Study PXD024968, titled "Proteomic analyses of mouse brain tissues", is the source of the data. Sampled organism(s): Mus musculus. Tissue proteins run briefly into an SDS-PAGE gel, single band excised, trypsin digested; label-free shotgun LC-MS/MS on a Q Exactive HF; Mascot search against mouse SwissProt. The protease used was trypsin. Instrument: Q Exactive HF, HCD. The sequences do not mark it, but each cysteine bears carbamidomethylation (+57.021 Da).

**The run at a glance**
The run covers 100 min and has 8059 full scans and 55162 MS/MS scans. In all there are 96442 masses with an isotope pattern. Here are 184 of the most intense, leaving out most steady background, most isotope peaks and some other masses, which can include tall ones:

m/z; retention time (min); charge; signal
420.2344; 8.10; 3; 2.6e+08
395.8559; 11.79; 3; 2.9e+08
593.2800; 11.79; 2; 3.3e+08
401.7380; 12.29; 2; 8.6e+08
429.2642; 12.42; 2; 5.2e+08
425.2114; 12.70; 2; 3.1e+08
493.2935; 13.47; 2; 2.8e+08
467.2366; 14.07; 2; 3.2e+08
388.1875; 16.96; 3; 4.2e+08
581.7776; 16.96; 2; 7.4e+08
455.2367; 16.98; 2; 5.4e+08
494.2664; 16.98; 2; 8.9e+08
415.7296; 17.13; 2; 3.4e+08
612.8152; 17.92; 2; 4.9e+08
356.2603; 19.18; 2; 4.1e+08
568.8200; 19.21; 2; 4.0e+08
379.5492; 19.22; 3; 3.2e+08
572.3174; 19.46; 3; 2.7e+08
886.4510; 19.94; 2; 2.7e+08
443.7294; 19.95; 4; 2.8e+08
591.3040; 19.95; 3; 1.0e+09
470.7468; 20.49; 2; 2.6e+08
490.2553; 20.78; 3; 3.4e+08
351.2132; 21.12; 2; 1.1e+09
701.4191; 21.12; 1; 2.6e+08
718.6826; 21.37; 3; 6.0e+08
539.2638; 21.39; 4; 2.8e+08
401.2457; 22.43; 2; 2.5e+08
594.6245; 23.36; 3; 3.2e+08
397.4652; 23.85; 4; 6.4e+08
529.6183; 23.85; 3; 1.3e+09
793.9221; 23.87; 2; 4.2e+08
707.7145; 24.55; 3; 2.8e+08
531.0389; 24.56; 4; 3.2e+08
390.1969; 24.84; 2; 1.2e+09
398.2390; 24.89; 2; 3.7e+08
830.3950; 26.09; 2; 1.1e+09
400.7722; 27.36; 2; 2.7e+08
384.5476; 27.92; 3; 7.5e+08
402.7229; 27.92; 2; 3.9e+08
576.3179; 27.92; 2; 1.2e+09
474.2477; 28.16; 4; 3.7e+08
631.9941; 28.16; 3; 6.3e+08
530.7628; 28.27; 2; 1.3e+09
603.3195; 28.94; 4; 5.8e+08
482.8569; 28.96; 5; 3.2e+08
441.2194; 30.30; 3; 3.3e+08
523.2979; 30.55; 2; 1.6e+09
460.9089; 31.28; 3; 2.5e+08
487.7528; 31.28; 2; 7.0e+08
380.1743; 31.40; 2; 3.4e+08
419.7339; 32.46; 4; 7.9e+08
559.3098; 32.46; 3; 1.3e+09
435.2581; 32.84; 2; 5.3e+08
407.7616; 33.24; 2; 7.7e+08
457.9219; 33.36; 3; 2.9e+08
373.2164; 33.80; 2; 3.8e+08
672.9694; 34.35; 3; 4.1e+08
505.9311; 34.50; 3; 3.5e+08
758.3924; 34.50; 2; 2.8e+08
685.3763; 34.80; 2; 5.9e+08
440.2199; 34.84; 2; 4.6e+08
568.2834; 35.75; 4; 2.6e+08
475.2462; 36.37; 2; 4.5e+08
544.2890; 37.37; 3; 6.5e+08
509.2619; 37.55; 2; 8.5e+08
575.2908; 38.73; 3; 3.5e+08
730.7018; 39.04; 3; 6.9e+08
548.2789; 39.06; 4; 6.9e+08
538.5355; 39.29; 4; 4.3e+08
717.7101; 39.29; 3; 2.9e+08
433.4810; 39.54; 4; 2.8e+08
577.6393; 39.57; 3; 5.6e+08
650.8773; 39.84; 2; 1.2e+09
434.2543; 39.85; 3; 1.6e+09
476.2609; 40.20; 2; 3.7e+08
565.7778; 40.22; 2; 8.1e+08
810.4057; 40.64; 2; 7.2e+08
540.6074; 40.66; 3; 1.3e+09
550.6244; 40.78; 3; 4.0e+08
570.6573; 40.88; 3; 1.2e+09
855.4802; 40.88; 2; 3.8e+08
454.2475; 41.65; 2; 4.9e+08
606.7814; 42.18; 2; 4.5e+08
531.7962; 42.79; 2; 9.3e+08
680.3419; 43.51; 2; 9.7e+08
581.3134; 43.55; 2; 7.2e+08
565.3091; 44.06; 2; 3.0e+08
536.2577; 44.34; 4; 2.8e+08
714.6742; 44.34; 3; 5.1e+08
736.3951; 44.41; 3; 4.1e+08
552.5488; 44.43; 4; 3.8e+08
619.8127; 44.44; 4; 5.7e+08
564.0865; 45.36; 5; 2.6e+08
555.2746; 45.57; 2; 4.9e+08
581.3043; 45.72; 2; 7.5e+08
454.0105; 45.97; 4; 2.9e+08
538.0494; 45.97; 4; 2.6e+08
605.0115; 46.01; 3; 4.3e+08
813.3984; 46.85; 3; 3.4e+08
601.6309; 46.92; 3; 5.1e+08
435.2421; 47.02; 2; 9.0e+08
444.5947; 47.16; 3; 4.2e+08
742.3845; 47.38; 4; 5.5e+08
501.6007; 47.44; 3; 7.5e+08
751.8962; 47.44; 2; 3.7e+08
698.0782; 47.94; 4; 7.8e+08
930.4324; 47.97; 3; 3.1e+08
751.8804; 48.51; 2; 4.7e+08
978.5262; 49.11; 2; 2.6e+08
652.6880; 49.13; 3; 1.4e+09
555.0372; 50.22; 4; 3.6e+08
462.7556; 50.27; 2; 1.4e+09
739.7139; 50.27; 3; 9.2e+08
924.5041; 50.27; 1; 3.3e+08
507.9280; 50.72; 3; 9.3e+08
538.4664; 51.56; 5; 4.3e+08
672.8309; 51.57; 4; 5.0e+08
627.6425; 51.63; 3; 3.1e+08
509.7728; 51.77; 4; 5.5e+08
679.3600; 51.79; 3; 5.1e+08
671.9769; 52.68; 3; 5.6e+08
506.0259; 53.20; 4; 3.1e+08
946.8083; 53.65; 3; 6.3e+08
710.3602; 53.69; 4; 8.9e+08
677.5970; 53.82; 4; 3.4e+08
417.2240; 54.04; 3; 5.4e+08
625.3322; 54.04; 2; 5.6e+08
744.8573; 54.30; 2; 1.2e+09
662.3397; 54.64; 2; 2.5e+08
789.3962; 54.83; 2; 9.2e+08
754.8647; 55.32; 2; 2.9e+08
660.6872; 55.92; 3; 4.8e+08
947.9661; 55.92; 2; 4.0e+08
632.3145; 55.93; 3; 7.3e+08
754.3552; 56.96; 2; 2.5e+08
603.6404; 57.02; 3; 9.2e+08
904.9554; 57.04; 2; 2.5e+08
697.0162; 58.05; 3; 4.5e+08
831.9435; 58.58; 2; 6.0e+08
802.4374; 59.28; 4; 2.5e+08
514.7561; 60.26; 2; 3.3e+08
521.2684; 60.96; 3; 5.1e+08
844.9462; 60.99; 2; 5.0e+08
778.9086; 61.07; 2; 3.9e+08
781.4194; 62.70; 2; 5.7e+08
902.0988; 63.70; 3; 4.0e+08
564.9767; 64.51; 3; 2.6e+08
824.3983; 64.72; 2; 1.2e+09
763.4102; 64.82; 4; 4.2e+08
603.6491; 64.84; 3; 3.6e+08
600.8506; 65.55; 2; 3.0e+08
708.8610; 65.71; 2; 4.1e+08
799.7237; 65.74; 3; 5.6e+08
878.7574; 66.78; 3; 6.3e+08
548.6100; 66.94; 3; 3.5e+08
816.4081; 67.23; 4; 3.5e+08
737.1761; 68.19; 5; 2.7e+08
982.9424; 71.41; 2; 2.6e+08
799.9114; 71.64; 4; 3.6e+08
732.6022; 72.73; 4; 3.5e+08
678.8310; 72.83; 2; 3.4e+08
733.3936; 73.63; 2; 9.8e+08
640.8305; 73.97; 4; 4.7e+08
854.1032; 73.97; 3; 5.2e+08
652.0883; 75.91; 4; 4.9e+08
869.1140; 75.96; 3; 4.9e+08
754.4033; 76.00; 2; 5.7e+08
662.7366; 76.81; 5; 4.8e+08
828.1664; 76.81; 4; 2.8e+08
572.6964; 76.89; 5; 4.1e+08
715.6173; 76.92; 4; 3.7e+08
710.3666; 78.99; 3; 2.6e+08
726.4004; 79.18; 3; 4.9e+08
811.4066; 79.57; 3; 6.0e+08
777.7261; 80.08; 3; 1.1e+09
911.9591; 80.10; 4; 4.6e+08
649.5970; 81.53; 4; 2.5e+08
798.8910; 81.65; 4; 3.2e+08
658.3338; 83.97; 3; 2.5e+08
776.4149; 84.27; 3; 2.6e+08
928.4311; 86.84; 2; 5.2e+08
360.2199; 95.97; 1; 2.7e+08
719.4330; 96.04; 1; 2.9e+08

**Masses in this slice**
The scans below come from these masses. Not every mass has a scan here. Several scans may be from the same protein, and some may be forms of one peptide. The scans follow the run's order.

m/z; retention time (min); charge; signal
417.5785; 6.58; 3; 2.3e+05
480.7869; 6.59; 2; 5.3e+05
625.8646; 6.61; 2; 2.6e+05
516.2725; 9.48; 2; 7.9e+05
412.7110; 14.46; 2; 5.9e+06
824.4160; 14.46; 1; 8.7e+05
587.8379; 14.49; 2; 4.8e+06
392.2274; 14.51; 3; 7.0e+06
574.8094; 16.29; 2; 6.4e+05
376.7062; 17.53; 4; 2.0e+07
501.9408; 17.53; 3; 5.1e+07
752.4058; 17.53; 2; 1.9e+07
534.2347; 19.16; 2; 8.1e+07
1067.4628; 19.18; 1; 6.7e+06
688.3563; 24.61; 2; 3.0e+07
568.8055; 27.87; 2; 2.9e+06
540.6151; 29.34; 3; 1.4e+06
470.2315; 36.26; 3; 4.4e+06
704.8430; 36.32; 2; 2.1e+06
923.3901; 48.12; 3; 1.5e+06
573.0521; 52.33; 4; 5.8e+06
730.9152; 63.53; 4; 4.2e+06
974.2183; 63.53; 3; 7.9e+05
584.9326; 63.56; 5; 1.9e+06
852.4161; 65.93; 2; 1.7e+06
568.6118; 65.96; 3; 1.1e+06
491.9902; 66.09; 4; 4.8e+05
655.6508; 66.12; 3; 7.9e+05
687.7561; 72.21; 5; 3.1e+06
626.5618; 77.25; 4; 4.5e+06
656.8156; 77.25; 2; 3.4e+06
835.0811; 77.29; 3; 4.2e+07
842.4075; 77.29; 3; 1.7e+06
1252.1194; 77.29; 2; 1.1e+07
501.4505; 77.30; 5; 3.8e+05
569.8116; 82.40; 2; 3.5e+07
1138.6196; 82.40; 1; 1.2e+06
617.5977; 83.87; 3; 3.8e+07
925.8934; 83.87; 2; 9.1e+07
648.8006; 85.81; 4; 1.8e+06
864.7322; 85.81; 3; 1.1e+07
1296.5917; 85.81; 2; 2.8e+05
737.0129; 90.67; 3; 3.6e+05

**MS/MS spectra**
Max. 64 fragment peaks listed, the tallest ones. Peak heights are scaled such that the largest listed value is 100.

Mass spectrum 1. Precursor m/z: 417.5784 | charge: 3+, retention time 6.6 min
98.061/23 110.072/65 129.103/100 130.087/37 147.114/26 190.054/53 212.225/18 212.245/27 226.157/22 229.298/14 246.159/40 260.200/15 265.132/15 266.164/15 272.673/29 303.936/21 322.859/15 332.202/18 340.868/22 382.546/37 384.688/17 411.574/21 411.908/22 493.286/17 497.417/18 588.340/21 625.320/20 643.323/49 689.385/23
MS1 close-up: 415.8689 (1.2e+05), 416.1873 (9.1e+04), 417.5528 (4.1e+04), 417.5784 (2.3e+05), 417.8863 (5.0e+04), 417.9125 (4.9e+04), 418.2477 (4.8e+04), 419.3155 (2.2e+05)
Identified fragments: y1 (147.114); y2 (260.200); y5 (588.340); y6 (689.385); y9^2 (493.286); b2 (266.164); b4^2 (246.159); b6^2 (332.202); y1-H2O (129.103); y1-NH3 (130.087); b5-H2O^2 (272.673); parent-H2O^3 (411.574); parent-NH3^3 (411.908); internal KP (226.157); imm. H (110.072)
Interpretation: HKPKATAEQLK (99%)
Source protein: Albumin (Alb, P07724)

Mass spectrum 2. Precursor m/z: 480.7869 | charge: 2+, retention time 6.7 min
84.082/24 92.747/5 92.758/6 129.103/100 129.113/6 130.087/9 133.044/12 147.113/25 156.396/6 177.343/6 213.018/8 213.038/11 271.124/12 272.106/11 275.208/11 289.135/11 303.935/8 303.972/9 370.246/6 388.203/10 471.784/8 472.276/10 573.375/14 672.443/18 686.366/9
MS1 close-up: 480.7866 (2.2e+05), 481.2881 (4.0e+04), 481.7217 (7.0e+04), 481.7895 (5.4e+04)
Identified fragments: y1 (147.113); y2 (275.208); y5 (573.375); y6 (672.443); b2 (289.135); b3 (388.203); b6 (686.366); y1-H2O (129.103); y1-NH3 (130.087); b2-H2O (271.124); b2-NH3 (272.106); a1 (133.044); parent-H2O^2 (471.784); parent-NH3^2 (472.276); imm. K-NH3 (84.082)
Interpretation: CKVANIKK (99%)
Source protein: Myomesin-1 (Myom1, Q62234)

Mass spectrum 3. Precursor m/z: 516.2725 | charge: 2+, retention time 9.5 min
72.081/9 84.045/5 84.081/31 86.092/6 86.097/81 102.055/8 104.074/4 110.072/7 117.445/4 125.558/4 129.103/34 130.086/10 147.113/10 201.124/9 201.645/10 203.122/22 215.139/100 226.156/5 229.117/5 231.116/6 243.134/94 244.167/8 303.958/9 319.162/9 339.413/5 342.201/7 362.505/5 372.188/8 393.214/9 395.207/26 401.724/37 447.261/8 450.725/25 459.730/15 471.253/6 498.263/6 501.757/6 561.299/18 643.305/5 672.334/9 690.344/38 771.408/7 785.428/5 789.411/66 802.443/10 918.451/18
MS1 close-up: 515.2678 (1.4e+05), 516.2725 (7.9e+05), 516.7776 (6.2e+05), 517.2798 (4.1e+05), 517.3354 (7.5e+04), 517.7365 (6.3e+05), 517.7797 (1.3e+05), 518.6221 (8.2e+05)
Identified fragments: y1 (147.113); y3 (319.162); y4 (447.261); y5 (561.299); y6 (690.344); y7 (789.411); y7^2 (395.207); y8 (918.451); y8^2 (459.730); b2 (243.134); b3 (342.201); y1-H2O (129.103); y1-NH3 (130.086); y6-H2O (672.334); y7-H2O (771.408); y8-H2O^2 (450.725); a2 (215.139); internal EV-CO (201.124); internal EV (229.117); internal ENK (372.188); internal VENK (471.253); imm. V (72.081); imm. E-H2O (84.045); imm. K-NH3 (84.081); imm. L/I (86.097); imm. E (102.055)
Interpretation: LEVENKGDK (99%)
Source protein: Myomesin-1 (Myom1, Q62234)

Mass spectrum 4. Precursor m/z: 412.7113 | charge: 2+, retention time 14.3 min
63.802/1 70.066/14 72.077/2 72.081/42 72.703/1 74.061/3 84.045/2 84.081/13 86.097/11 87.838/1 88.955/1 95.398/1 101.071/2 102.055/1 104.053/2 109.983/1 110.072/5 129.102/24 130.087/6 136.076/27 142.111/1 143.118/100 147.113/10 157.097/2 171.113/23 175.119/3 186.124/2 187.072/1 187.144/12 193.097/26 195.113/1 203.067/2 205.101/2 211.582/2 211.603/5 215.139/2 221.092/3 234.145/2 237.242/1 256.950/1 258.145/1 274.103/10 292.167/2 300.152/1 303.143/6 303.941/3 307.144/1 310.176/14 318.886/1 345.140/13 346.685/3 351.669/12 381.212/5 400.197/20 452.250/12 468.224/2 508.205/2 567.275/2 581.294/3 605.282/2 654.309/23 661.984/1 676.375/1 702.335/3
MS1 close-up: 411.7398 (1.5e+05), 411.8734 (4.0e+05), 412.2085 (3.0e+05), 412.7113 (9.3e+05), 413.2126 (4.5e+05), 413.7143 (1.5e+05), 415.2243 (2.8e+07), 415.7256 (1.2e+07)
Identified fragments: y1 (147.113); y2 (310.176); y3 (381.212); y4 (452.250); y5 (567.275); y6 (654.309); b2 (171.113); b3 (258.145); y1-H2O (129.102); y1-NH3 (130.087); y2-H2O (292.167); a2 (143.118); internal DA (187.072); internal SD (203.067); internal SDA (274.103); internal SDAA (345.140); imm. V (72.081); imm. K-NH3 (84.081); imm. Y (136.076)
Interpretation: AVSDAAYK (99%)
Source protein: Myomesin-1 (Myom1, Q62234)

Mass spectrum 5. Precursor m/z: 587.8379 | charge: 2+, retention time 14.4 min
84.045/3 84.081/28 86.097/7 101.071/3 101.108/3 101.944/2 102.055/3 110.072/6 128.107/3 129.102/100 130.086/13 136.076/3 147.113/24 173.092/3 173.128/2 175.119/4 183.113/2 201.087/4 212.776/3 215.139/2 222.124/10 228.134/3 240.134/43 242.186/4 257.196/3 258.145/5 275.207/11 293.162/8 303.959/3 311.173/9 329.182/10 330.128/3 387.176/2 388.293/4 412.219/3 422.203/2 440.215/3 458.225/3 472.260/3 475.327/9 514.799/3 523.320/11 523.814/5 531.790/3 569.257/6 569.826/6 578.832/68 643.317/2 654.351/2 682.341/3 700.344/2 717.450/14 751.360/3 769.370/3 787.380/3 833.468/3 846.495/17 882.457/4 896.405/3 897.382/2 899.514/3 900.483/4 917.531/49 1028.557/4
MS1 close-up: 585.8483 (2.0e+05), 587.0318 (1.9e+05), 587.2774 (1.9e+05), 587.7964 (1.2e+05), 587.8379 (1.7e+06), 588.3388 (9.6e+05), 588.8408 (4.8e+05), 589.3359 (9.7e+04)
Identified fragments: y1 (147.113); y2 (275.207); y3 (388.293); y4 (475.327); y6 (717.450); y7 (846.495); y8 (917.531); y9^2 (523.320); b2 (258.145); b3 (329.182); b4 (458.225); b6 (700.344); b7 (787.380); b9 (1028.557); y1-H2O (129.102); y1-NH3 (130.086); y2-H2O (257.196); y8-H2O (899.514); y9-NH3^2 (514.799); b2-H2O (240.134); b3-H2O (311.173); b4-H2O (440.215); b5-H2O (569.257); b6-H2O (682.341); b7-H2O (769.370); b8-H2O (882.457); a1 (102.055); parent-H2O^2 (578.832); internal AE-CO (173.092); internal AE (201.087); internal LK (242.186); internal AEE (330.128); imm. E-H2O (84.045); imm. K-NH3 (84.081); imm. L/I (86.097); imm. K (101.108)
Interpretation: EKAEELSLKK (99%)
Source protein: Myomesin-1 (Myom1, Q62234)

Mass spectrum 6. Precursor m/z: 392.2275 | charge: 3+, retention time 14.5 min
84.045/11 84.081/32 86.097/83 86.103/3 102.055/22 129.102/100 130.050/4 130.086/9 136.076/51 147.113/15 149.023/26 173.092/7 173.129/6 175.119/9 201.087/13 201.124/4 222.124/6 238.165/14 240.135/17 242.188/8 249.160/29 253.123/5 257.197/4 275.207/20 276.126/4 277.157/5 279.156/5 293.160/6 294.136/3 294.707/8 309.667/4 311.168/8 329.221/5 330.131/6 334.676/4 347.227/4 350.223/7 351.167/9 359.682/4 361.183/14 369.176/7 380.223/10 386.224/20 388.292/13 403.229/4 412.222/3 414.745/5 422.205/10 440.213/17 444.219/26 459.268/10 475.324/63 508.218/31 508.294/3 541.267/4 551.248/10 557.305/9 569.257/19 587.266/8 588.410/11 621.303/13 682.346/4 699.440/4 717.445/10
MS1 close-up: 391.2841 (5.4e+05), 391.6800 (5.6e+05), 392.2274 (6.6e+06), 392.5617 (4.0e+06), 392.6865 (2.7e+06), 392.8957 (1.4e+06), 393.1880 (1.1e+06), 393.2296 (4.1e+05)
Same neutral mass as scan 5, at another charge and at about the same time. The peaks in common include that scan's y1, y2, y3, y4 and y6.
Identified fragments: y1 (147.113); y2 (275.207); y3 (388.292); y4 (475.324); y4^2 (238.165); y5 (588.410); y5^2 (294.707); y6 (717.445); y8^2 (459.268); b5 (587.266); b5^2 (294.136); y1-H2O (129.102); y1-NH3 (130.086); y2-H2O (257.197); y6-H2O (699.440); y6-H2O^2 (350.223); y7-H2O^2 (414.745); b2-H2O (240.135); b3-H2O (311.168); b4-H2O (440.213); b5-H2O (569.257); b6-H2O (682.346); a1 (102.055); parent-H2O^3 (386.224); internal AE-CO (173.092); internal LS-CO (173.129); internal AE (201.087); internal LS (201.124); internal LK (242.188); internal SLK (329.221); internal AEE (330.131); imm. E-H2O (84.045); imm. K-NH3 (84.081); imm. L/I (86.097)
Interpretation: EKAEELSLKK (99%)
Source protein: Myomesin-1 (Myom1, Q62234)

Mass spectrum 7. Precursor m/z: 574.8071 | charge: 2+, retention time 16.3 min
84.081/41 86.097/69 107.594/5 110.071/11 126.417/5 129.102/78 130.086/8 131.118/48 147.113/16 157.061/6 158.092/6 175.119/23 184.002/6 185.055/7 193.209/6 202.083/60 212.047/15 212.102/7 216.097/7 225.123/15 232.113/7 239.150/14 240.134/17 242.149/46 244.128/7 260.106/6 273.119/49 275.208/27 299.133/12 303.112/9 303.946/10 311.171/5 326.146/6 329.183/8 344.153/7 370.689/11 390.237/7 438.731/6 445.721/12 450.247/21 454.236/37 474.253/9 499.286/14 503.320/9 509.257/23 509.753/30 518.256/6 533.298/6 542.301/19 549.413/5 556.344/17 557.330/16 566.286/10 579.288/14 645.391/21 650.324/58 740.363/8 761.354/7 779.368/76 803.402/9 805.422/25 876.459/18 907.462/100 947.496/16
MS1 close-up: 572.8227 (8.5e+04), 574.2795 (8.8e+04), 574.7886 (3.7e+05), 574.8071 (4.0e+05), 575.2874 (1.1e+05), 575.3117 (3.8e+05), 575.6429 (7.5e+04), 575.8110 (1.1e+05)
Identified fragments: y1 (175.119); y3 (450.247); y4 (579.288); y5 (650.324); y6 (779.368); y7 (907.462); y7^2 (454.236); b2 (242.149); b4 (499.286); y1-NH3 (158.092); y6-H2O (761.354); y7-NH3^2 (445.721); y8-H2O^2 (509.257); y8-NH3^2 (509.753); b2-NH3 (225.123); parent-NH3^2 (566.286); internal KEA-H2O (311.171); internal KEA (329.183); imm. K-NH3 (84.081); imm. L/I (86.097)
Interpretation: LQKEAEFQR (99%)
Source protein: Myomesin-1 (Myom1, Q62234)

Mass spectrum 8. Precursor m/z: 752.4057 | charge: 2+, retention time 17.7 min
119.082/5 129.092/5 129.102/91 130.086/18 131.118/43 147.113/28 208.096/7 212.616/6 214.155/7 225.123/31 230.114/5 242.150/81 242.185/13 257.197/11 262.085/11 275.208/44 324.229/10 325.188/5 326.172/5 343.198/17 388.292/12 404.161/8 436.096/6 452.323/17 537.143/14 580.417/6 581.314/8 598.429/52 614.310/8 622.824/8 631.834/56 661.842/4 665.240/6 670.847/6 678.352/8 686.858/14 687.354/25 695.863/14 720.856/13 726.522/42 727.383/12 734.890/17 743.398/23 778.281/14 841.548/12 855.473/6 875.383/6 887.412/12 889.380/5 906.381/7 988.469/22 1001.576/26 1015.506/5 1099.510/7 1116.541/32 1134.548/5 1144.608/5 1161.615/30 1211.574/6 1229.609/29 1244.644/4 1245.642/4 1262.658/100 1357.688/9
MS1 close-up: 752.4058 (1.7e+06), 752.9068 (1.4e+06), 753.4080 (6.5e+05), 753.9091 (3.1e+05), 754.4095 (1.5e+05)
Identified fragments: y1 (147.113); y2 (275.208); y3 (388.292); y5 (598.429); y6 (726.522); y7 (841.548); y8 (1001.576); y9 (1161.615); y9^2 (581.314); y10 (1262.658); y10^2 (631.834); y11^2 (695.863); b2 (242.150); b3 (343.198); b6 (778.281); b7 (906.381); b10 (1229.609); b11 (1357.688); y1-H2O (129.102); y1-NH3 (130.086); y2-H2O (257.197); y10-H2O (1244.644); y10-NH3 (1245.642); y10-H2O^2 (622.824); y11-H2O^2 (686.858); y11-NH3^2 (687.354); b2-NH3 (225.123); b3-H2O (325.188); b3-NH3 (326.172); b11-NH3^2 (670.847); a2 (214.155); parent-H2O^2 (743.398); internal QT (230.114); internal LK (242.185); internal TC (262.085); internal PLL (324.229); internal CDK (404.161); internal CCD (436.096); internal KPLL (452.323); internal TCCD (537.143)
Interpretation: LQTCCDKPLLKK (99%)
Source protein: Albumin (Alb, P07724)

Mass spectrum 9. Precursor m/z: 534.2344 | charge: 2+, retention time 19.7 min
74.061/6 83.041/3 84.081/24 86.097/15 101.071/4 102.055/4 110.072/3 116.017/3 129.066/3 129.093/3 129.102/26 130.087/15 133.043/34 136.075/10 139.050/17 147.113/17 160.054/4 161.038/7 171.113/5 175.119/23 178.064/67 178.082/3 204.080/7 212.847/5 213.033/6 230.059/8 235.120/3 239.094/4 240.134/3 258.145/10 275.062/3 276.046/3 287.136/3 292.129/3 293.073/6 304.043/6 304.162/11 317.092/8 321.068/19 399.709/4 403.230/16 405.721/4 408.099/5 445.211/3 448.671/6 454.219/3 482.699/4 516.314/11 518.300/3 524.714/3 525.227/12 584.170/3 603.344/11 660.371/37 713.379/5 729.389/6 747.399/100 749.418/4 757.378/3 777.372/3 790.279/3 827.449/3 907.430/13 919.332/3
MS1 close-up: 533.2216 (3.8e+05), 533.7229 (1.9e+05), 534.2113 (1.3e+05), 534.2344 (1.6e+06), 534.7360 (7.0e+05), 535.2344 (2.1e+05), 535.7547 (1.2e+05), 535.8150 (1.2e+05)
Identified fragments: y1 (175.119); y2 (304.162); y3 (403.230); y4 (516.314); y5 (603.344); y6 (660.371); y7 (747.399); y8 (907.430); y8^2 (454.219); b2 (321.068); b3 (408.099); y2-NH3 (287.136); y7-H2O (729.389); y8-H2O^2 (445.211); a1 (133.043); a2 (293.073); parent-H2O^2 (525.227); internal GSL-H2O (240.134); internal GSL (258.145); imm. L/I (86.097); imm. E (102.055)
Interpretation: CCSGSLVER (99%)
Source protein: Albumin (Alb, P07724)

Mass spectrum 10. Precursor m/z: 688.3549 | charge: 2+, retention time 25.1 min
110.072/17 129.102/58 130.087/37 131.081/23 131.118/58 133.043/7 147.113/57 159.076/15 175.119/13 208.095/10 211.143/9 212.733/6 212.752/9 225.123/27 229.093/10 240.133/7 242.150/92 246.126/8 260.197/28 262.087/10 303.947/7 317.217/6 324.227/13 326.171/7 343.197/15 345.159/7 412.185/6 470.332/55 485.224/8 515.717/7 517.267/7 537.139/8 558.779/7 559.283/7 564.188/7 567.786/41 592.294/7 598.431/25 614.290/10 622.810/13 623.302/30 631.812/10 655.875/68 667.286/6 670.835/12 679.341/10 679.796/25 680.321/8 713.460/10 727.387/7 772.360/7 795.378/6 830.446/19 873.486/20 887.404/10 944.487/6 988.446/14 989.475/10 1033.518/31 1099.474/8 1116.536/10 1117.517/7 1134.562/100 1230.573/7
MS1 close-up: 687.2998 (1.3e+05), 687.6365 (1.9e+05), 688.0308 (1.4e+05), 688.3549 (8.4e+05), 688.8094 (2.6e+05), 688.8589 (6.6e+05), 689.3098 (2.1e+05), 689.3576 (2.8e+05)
Compared with scan 8, this peptide measures about 128.10 Da lighter. Shared peaks include that scan's b2, b3 and y1. Moved by the same mass: that scan's y3 to 260.197 (y2 here), y5 to 470.332 (y4 here), y6 to 598.431 (y5 here), y7 to 713.460 (y6 here), y8 to 873.486 (y7 here).
Identified fragments: y1 (147.113); y2 (260.197); y4 (470.332); y5 (598.431); y6 (713.460); y7 (873.486); y8 (1033.518); y8^2 (517.267); y9 (1134.562); y9^2 (567.786); y10^2 (631.812); b2 (242.150); b3 (343.197); y1-H2O (129.102); y1-NH3 (130.087); y9-H2O^2 (558.779); y10-H2O^2 (622.810); y10-NH3^2 (623.302); b2-NH3 (225.123); b3-NH3 (326.171); internal PL (211.143); internal TC (262.087); internal PLL (324.227); internal CCDK (564.188); imm. C(cam) (133.043); y9-H2O^2 iso1 (559.283)
Interpretation: LQTCCDKPLLK (99%)
Source protein: Albumin (Alb, P07724)

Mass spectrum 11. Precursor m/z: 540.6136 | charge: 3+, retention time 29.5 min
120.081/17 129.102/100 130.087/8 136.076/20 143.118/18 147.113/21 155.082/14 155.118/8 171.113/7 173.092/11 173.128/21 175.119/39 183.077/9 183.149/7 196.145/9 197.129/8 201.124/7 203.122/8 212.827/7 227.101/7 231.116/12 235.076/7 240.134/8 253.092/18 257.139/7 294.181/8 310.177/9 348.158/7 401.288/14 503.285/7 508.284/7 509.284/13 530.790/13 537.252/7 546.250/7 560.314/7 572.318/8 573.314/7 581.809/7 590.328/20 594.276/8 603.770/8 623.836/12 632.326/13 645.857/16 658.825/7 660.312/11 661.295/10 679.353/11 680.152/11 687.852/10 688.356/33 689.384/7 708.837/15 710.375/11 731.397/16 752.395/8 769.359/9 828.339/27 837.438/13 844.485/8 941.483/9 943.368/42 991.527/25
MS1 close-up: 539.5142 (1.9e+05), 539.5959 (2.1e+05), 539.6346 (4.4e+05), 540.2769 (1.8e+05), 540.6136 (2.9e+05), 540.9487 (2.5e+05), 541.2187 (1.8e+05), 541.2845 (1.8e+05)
Identified fragments: y1 (147.113); y7^2 (508.284); y8^2 (572.318); y9^2 (645.857); y10^2 (710.375); y1-H2O (129.102); y1-NH3 (130.087); b2-H2O (183.077); a2 (173.092); imm. F (120.081)
Interpretation: EAEFQRQEWIRK (90%)
Source protein: Myomesin-1 (Myom1, Q62234)

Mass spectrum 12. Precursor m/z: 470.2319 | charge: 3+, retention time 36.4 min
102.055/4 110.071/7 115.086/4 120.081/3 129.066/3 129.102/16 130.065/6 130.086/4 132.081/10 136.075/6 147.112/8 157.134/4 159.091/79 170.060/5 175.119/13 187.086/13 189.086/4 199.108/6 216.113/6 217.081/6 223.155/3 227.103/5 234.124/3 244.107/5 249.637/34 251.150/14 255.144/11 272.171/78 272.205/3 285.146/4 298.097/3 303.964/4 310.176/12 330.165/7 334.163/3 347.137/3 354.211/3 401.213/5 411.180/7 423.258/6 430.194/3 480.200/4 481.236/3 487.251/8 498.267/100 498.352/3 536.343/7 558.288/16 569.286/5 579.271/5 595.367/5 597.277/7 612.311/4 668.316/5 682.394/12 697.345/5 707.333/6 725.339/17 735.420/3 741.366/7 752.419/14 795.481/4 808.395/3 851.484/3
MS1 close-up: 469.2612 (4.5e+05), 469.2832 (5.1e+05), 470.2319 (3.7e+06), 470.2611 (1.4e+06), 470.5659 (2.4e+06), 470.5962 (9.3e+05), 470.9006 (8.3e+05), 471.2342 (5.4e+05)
Identified fragments: y1 (175.119); y2 (272.171); y3 (401.213); y4 (498.267); y4^2 (249.637); y6 (741.366); b2 (251.150); b3 (411.180); b5 (597.277); b6 (668.316); b7 (725.339); y2-NH3 (255.144); y4-NH3 (481.236); y5-NH3^2 (334.163); b4-H2O (480.200); b5-H2O (579.271); b7-H2O (707.333); a2 (223.155); a5 (569.286); a7 (697.345); internal AG (129.066); internal PE-CO (199.108); internal GW-CO (216.113); internal PE (227.103); internal GW (244.107); internal HC (298.097); internal CSV (347.137); imm. E (102.055); imm. H (110.071); imm. W (159.091)
Interpretation: LHCSVAGWPEPR (99%)
Source protein: Myomesin-1 (Myom1, Q62234)

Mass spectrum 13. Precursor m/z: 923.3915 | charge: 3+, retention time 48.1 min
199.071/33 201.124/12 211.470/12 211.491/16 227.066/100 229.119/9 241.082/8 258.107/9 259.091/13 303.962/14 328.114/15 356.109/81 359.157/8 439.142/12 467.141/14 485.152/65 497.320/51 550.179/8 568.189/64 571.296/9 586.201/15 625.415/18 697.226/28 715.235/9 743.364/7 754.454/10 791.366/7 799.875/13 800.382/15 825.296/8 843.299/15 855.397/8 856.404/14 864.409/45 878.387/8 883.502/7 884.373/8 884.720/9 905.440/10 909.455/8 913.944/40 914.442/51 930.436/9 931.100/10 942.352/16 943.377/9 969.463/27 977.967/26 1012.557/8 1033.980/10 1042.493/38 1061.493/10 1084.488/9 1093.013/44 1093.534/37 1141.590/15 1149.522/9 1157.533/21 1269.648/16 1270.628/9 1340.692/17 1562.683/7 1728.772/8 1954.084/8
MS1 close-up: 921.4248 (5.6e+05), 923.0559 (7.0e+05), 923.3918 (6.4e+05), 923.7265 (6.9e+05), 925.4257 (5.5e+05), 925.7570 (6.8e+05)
Identified fragments: no ion series assigned
Interpretation: no confident match

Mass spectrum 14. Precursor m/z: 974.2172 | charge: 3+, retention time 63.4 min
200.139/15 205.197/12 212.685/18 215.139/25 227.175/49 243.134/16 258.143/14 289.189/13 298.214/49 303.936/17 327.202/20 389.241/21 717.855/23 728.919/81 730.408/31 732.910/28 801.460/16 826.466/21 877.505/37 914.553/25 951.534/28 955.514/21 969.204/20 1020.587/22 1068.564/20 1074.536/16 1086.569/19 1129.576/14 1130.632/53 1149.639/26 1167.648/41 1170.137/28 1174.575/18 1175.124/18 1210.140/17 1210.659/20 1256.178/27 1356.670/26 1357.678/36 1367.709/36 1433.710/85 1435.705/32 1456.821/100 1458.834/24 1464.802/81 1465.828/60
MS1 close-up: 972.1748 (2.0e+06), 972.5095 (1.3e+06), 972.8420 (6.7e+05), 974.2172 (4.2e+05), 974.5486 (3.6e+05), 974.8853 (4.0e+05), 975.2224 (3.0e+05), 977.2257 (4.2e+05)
Identified fragments: y3 (389.241); y7 (801.460); y8 (914.553); y10 (1130.632); y13 (1456.821); y13^2 (728.919); y16^2 (877.505); b2 (227.175); b3 (298.214); b9 (1020.587); b10 (1167.648); b13 (1464.802); b13^2 (732.910); y2-H2O (258.143); b10-H2O (1149.639); internal EL-CO (215.139); internal EL (243.134); internal PTK (327.202)
Interpretation: LLALSQEHKFPTVPTKSELAVEILEK (90%)
Source protein: Myomesin-1 (Myom1, Q62234)

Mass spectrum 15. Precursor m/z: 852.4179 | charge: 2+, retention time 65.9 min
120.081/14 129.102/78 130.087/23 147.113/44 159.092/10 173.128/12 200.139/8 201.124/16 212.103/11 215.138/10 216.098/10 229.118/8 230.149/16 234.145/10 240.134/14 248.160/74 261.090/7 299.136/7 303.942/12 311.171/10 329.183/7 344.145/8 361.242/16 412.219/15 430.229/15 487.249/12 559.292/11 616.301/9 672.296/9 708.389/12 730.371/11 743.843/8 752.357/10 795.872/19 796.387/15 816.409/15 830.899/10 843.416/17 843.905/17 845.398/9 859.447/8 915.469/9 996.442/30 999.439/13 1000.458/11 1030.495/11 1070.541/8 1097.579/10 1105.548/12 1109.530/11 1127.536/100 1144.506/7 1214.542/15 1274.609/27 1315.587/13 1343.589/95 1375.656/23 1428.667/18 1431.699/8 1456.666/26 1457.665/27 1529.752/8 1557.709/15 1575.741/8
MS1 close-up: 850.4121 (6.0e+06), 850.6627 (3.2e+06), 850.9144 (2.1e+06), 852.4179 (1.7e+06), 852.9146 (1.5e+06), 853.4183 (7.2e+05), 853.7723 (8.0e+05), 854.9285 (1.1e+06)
Identified fragments: y1 (147.113); y2 (248.160); y3 (361.242); y6 (708.389); y7 (845.398); y9 (1030.495); y10 (1127.536); y11 (1274.609); y12 (1375.656); y13^2 (752.357); y14^2 (795.872); b2 (201.124); b3 (329.183); b4 (430.229); b9 (996.442); b11 (1214.542); b12 (1343.589); b13 (1456.666); b14 (1557.709); y1-H2O (129.102); y1-NH3 (130.087); y2-H2O (230.149); y10-H2O (1109.530); y13-NH3^2 (743.843); b3-H2O (311.171); b4-H2O (412.219); b5-H2O (559.292); a2 (173.128); a12 (1315.587); a13 (1428.667); parent-H2O^2 (843.416); parent-NH3^2 (843.905); internal PN (212.103); internal IT (215.138); internal SQ (216.098); imm. F (120.081); b13 iso1 (1457.665)
Interpretation: LSQTFPNADFAEITK + a sodium ion in place of a proton (+21.982 Da) (site open) (90%)
Source protein: Albumin (Alb, P07724)

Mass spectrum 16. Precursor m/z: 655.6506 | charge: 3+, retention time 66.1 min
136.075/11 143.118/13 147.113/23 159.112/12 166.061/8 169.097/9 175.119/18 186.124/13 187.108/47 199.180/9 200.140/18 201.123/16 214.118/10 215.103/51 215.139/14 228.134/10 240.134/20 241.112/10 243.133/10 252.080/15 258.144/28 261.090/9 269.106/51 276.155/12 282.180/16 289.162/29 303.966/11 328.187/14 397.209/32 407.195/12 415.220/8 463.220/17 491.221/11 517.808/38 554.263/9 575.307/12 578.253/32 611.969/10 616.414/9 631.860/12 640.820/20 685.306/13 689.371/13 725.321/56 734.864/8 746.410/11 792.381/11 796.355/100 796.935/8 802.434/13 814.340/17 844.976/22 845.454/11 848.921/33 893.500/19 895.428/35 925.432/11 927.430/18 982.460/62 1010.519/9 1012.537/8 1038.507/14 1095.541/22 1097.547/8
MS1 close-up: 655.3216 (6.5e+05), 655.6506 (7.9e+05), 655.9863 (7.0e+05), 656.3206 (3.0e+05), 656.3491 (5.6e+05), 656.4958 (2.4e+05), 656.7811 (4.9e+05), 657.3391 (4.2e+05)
Identified fragments: y1 (147.113); y2 (276.155); y3 (407.195); y4 (554.263); y5 (685.306); y6 (814.340); y7 (927.430); y9 (1097.547); y12^2 (734.864); y13^2 (792.381); y14^2 (848.921); y15^3 (611.969); b2 (269.106); b8 (925.432); b8^2 (463.220); b9 (1038.507); b11^2 (640.820); y2-H2O (258.144); a2 (241.112); a9 (1010.519)
Interpretation: MHIDRNTGIIEMFMEK (99%)
Source protein: Myomesin-1 (Myom1, Q62234)
Probably co-isolated: DVLSVAFSSDNR [z=2] - y1 (175.119); b2 (215.103); y2 (289.162); b3 (328.187); b4 (415.220); y4 (491.221); y5 (578.253); y6 (725.321); y7 (796.355); y8 (895.428); y9 (982.460); y10 (1095.541)

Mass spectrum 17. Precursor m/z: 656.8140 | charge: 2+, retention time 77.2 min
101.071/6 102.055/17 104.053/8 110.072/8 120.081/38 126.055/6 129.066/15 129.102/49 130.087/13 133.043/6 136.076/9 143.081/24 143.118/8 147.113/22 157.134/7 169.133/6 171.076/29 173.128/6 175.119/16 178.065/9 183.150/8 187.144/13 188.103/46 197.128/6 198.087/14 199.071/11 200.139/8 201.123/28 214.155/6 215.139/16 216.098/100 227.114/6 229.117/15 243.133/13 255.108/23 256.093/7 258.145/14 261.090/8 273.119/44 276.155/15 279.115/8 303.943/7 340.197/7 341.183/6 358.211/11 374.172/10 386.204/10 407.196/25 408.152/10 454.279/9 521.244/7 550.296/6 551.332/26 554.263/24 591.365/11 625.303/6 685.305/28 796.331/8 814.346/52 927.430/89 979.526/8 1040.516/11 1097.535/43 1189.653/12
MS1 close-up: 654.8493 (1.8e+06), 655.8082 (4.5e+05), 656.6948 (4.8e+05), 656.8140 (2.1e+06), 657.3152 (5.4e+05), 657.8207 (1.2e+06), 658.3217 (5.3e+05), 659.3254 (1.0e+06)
Compared with scan 16, this peptide measures about 652.32 Da lighter. Shared peaks include scan 16's y1, y2, y3, y4, y5, y6, y7 and y9. Moved by the same mass: scan 16's b8 to 273.119 (b3 here).
Identified fragments: y1 (147.113); y2 (276.155); y3 (407.196); y4 (554.263); y5 (685.305); y6 (814.346); y7 (927.430); y8 (1040.516); y9 (1097.535); b2 (216.098); b3 (273.119); b4 (386.204); y1-H2O (129.102); y1-NH3 (130.087); y2-H2O (258.145); y6-H2O (796.331); b2-H2O (198.087); b2-NH3 (199.071); b3-H2O (255.108); b3-NH3 (256.093); a2 (188.103); a4 (358.211); internal IE-CO (215.139); internal IE (243.133); internal EM (261.090); internal MF (279.115); internal IEM (374.172); internal IEMF (521.244); imm. E (102.055); imm. M (104.053); imm. F (120.081)
Interpretation: NTGIIEMFMEK (90%)
Source protein: Myomesin-1 (Myom1, Q62234)

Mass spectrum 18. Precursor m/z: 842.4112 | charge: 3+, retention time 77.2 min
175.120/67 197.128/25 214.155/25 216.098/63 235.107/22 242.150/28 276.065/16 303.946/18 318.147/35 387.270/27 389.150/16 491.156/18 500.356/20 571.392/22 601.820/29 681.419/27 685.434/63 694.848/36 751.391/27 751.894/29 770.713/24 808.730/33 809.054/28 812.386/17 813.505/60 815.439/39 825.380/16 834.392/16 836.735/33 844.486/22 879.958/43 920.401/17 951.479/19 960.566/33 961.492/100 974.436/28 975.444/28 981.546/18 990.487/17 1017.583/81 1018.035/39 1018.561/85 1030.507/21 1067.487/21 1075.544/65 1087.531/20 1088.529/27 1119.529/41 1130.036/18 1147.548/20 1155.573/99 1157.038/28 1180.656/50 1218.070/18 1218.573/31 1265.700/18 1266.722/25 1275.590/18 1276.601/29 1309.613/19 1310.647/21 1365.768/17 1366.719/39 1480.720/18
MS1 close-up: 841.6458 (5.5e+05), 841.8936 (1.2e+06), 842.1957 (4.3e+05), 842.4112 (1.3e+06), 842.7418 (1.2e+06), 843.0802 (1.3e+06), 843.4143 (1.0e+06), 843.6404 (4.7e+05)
Identified fragments: no ion series assigned
Interpretation: no confident match

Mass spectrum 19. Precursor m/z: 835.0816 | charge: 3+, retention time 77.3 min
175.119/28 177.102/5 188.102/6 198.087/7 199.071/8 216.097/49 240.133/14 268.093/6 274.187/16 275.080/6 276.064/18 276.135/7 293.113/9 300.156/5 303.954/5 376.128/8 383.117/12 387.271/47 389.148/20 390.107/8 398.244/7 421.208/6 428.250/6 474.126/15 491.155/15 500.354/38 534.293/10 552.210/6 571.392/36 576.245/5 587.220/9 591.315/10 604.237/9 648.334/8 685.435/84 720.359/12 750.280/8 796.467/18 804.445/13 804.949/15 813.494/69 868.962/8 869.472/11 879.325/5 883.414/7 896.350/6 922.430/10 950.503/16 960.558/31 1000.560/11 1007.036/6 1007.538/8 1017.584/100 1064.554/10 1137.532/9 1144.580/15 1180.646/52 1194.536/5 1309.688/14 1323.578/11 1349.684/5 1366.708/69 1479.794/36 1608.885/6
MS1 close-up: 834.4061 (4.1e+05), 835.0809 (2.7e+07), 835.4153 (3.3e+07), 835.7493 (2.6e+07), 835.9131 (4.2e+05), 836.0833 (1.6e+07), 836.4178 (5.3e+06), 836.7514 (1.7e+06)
Identified fragments: y1 (175.119); y2 (274.187); y3 (387.271); y4 (500.354); y5 (571.392); y6 (685.435); y7 (813.494); y8 (960.558); y9 (1017.584); y10 (1180.646); y11 (1309.688); y12 (1366.708); y13 (1479.794); y14^2 (804.445); y15^2 (868.962); y16^2 (950.503); y17^2 (1007.036); y18^2 (1064.554); y19^2 (1144.580); b2 (216.097); b3 (376.128); b4 (491.155); b5 (604.237); b7 (896.350); b9 (1137.532); b10 (1194.536); b11 (1323.578); y7-NH3 (796.467); y9-NH3 (1000.560); y12-NH3 (1349.684); b2-H2O (198.087); b2-NH3 (199.071); b4-NH3 (474.126); b6-NH3 (750.280); b7-NH3 (879.325); a2 (188.102); a5 (576.245); internal NC (275.080); internal CD (276.064); internal FQ (276.135); internal YE (293.113); internal LGE (300.156); internal CDL (389.148); internal NCD (390.107); internal YEK (421.208); internal EKLG (428.250); internal LYEK (534.293); internal CDLY (552.210); y14^2 iso1 (804.949); y17^2 iso1 (1007.538)
Interpretation: TNCDLYEKLGEYGFQNAILVR (99%)
Source protein: Albumin (Alb, P07724)

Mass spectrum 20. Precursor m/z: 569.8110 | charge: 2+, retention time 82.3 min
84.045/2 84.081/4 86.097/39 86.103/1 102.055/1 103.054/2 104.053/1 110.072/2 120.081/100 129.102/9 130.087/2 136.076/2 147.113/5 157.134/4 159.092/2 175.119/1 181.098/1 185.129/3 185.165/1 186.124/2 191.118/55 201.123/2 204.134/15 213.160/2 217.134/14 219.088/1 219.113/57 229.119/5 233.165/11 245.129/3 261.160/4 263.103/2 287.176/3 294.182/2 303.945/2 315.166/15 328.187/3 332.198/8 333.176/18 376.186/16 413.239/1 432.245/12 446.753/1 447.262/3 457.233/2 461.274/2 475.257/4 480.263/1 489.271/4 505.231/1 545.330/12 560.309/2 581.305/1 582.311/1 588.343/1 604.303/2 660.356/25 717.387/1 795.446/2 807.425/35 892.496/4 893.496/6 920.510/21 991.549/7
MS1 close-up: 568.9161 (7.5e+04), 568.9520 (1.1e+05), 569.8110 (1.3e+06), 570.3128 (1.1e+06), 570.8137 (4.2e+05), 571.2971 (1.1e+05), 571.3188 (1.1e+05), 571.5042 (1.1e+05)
Identified fragments: y1 (147.113); y2 (204.134); y3 (333.176); y4 (432.245); y5 (545.330); y6 (660.356); y7 (807.425); y8 (920.510); y9 (991.549); b2 (219.113); b3 (332.198); y1-H2O (129.102); y1-NH3 (130.087); y2-H2O (186.124); y3-H2O (315.166); a2 (191.118); internal AL-CO (157.134); internal AL (185.129); internal LV-CO (185.165); internal DL-CO (201.123); internal LV (213.160); internal DL (229.119); internal LF-CO (233.165); internal LF (261.160); internal FD (263.103); internal DLV (328.187); internal LFD (376.186); internal DLVE (457.233); internal FDLV (475.257); internal LFDL (489.271); imm. E-H2O (84.045); imm. K-NH3 (84.081); imm. L/I (86.097); imm. E (102.055); imm. F (120.081)
Interpretation: FALFDLVEGK (99%)
Source protein: Myomesin-1 (Myom1, Q62234)

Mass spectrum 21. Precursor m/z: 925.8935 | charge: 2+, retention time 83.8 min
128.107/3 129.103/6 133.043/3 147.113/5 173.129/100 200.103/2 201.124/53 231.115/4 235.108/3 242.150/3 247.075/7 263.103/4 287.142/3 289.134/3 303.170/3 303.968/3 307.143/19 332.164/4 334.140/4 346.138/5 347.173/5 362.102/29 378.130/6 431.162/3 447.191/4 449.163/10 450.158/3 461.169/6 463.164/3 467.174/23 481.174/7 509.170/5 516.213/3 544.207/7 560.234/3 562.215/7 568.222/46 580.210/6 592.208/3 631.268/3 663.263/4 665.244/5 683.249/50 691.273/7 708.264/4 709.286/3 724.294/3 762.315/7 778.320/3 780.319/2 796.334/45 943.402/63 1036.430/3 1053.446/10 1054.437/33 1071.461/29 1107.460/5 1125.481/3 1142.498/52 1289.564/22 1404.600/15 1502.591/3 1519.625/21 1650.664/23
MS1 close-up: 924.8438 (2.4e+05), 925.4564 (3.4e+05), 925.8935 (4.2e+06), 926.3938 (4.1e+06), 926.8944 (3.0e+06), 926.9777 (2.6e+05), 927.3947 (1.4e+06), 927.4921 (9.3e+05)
Identified fragments: y1 (147.113); y2 (307.143); y3 (467.174); y4 (568.222); y5 (683.249); y6 (796.334); y7 (943.402); y8 (1071.461); y9 (1142.498); y10 (1289.564); y11 (1404.600); y12 (1519.625); y13 (1650.664); b2 (201.124); b3 (332.164); b4 (447.191); b5 (562.215); b6 (709.286); b7 (780.319); y1-H2O (129.103); y2-H2O (289.134); y3-H2O (449.163); y5-H2O (665.244); y6-H2O (778.320); y8-H2O (1053.446); y8-NH3 (1054.437); y9-NH3 (1125.481); y12-NH3 (1502.591); b5-H2O (544.207); b6-H2O (691.273); b7-H2O (762.315); a2 (173.129); internal AQ (200.103); internal VM (231.115); internal DF-CO (235.108); internal MD (247.075); internal DF (263.103); internal DFA (334.140); internal FAQ (347.173); internal MDD (362.102); internal DDF (378.130); internal VMDD (461.169); internal MDDF (509.170); imm. C(cam) (133.043)
Interpretation: TVMDDFAQFLDTCCK (99%)
Source protein: Albumin (Alb, P07724)

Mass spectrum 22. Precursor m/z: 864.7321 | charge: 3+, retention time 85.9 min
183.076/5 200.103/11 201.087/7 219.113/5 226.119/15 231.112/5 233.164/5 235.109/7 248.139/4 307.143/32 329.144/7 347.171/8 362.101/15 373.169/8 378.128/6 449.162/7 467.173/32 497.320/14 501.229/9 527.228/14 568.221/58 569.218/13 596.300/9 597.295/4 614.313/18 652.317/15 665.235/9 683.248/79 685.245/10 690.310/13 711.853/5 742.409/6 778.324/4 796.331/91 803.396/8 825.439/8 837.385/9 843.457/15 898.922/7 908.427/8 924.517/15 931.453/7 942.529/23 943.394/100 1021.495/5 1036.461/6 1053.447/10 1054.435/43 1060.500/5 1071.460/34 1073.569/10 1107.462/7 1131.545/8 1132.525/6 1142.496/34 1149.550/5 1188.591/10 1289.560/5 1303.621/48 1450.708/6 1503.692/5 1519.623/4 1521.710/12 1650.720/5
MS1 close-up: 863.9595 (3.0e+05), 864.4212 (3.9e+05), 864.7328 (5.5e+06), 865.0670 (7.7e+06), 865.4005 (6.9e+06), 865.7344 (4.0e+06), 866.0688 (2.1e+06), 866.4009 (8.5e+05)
Against scan 21, the neutral mass is about 741.40 Da heavier. The peaks in common include that scan's y4, y5, y6, y7, y8, y9, y10 and y12. Moved by the same mass: scan 21's b2 to 942.529 (b9 here), b3 to 1073.569 (b10 here), b4 to 1188.591 (b11 here), b5 to 1303.621 (b12 here).
Identified fragments: y2 (307.143); y3 (467.173); y4 (568.221); y5 (683.248); y6 (796.331); y7 (943.394); y8 (1071.460); y9 (1142.496); y10 (1289.560); y12 (1519.623); b4 (373.169); b5 (501.229); b6 (614.313); b7 (742.409); b8 (843.457); b9 (942.529); b10 (1073.569); b11 (1188.591); b12 (1303.621); b12^2 (652.317); b16^2 (898.922); y3-H2O (449.162); y5-H2O (665.235); y6-H2O (778.324); y8-H2O (1053.447); y8-NH3 (1054.435); y8-H2O^2 (527.228); b3-H2O (226.119); b6-H2O (596.300); b8-H2O (825.439); b9-H2O (924.517); internal AE-H2O (183.076); internal AQ (200.103); internal AE (201.087); internal FA (219.113); internal AEQ (329.144); internal FAQ (347.171); internal MDD (362.101); internal DDF (378.128)
Interpretation: ATAEQLKTVMDDFAQFLDTCCK (99%)
Source protein: Albumin (Alb, P07724)

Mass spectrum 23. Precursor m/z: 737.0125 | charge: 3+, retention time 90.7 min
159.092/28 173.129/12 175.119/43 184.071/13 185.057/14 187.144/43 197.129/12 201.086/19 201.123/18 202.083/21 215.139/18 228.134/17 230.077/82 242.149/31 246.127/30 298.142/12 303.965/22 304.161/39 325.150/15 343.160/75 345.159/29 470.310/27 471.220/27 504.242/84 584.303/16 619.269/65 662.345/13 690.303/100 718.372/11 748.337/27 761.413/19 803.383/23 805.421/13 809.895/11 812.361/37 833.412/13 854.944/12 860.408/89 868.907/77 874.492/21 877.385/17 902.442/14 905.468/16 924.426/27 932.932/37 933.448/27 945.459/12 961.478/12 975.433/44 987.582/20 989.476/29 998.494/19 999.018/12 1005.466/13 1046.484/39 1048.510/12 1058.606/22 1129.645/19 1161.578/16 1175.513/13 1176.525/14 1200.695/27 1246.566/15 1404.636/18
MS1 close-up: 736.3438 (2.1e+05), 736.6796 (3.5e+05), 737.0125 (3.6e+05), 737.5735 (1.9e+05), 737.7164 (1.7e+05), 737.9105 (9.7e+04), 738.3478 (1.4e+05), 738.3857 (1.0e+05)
Identified fragments: y1 (175.119); y2 (304.161); y4 (504.242); y6 (718.372); y7 (805.421); y8 (902.442); y9 (989.476); b9 (803.383); a3 (246.127)
Interpretation: MAAGKASGESEEASPSLTAEER at M+1 (85%)
Source protein: Lysine-specific demethylase 6A (Kdm6a, O70546)

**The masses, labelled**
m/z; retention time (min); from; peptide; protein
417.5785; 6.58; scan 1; HKPKATAEQLK; Alb
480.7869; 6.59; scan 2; CKVANIKK; Myom1
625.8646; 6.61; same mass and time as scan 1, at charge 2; HKPKATAEQLK; Alb
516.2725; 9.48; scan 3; LEVENKGDK; Myom1
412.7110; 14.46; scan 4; AVSDAAYK; Myom1
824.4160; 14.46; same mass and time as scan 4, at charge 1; AVSDAAYK; Myom1
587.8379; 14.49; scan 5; EKAEELSLKK; Myom1
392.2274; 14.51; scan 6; EKAEELSLKK; Myom1
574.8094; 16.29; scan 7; LQKEAEFQR; Myom1
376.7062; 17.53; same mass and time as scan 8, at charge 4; LQTCCDKPLLKK; Alb
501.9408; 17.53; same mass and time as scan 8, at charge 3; LQTCCDKPLLKK; Alb
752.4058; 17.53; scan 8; LQTCCDKPLLKK; Alb
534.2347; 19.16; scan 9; CCSGSLVER; Alb
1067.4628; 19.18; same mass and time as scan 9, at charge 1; CCSGSLVER; Alb
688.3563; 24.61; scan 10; LQTCCDKPLLK; Alb
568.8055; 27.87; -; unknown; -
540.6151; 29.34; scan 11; EAEFQRQEWIRK; Myom1
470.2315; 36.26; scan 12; LHCSVAGWPEPR; Myom1
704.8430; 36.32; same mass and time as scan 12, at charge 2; LHCSVAGWPEPR; Myom1
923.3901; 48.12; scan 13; unknown; -
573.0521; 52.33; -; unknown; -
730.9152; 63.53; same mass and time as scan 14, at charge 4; LLALSQEHKFPTVPTKSELAVEILEK; Myom1
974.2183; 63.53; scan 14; LLALSQEHKFPTVPTKSELAVEILEK; Myom1
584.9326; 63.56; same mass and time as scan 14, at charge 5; LLALSQEHKFPTVPTKSELAVEILEK; Myom1
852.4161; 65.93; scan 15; LSQTFPNADFAEITK with a sodium ion in place of a proton (+21.982 Da) (unlocalised); Alb
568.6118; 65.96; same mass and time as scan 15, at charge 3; LSQTFPNADFAEITK and a sodium ion in place of a proton (+21.982 Da), position not fixed by the fragments; Alb
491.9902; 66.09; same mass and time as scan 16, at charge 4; MHIDRNTGIIEMFMEK; Myom1
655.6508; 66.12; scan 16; MHIDRNTGIIEMFMEK; Myom1
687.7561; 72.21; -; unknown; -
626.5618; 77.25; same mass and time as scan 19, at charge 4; TNCDLYEKLGEYGFQNAILVR; Alb
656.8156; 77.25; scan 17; NTGIIEMFMEK; Myom1
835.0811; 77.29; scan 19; TNCDLYEKLGEYGFQNAILVR; Alb
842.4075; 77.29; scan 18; unknown; -
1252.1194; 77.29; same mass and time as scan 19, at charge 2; TNCDLYEKLGEYGFQNAILVR; Alb
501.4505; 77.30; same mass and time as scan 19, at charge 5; TNCDLYEKLGEYGFQNAILVR; Alb
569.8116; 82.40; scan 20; FALFDLVEGK; Myom1
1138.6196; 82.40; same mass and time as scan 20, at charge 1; FALFDLVEGK; Myom1
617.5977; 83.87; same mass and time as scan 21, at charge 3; TVMDDFAQFLDTCCK; Alb
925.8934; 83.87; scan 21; TVMDDFAQFLDTCCK; Alb
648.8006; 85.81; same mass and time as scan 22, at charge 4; ATAEQLKTVMDDFAQFLDTCCK; Alb
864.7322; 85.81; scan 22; ATAEQLKTVMDDFAQFLDTCCK; Alb
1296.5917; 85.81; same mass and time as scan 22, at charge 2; ATAEQLKTVMDDFAQFLDTCCK; Alb
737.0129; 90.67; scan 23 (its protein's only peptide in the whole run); MAAGKASGESEEASPSLTAEER at M+1; Kdm6a (rests on one peptide)

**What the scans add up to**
- Scans 1, 8, 9, 10, 15, 19, 21 and 22: 8 peptides of Albumin (Alb, P07724). These scans cover residues 243-257, 299-310, 414-434, 500-508 and 559-584 of its 608 residues.
- Scans 2, 3, 4, 5, 6, 7, 11, 12, 14, 16, 17 and 20: 11 peptides of Myomesin-1 (Myom1, Q62234). These scans cover residues 228-237, 277-288, 677-686, 972-979, 1166-1174, 1214-1239, 1274-1289, 1323-1337 and 1360-1367 of its 1667 residues.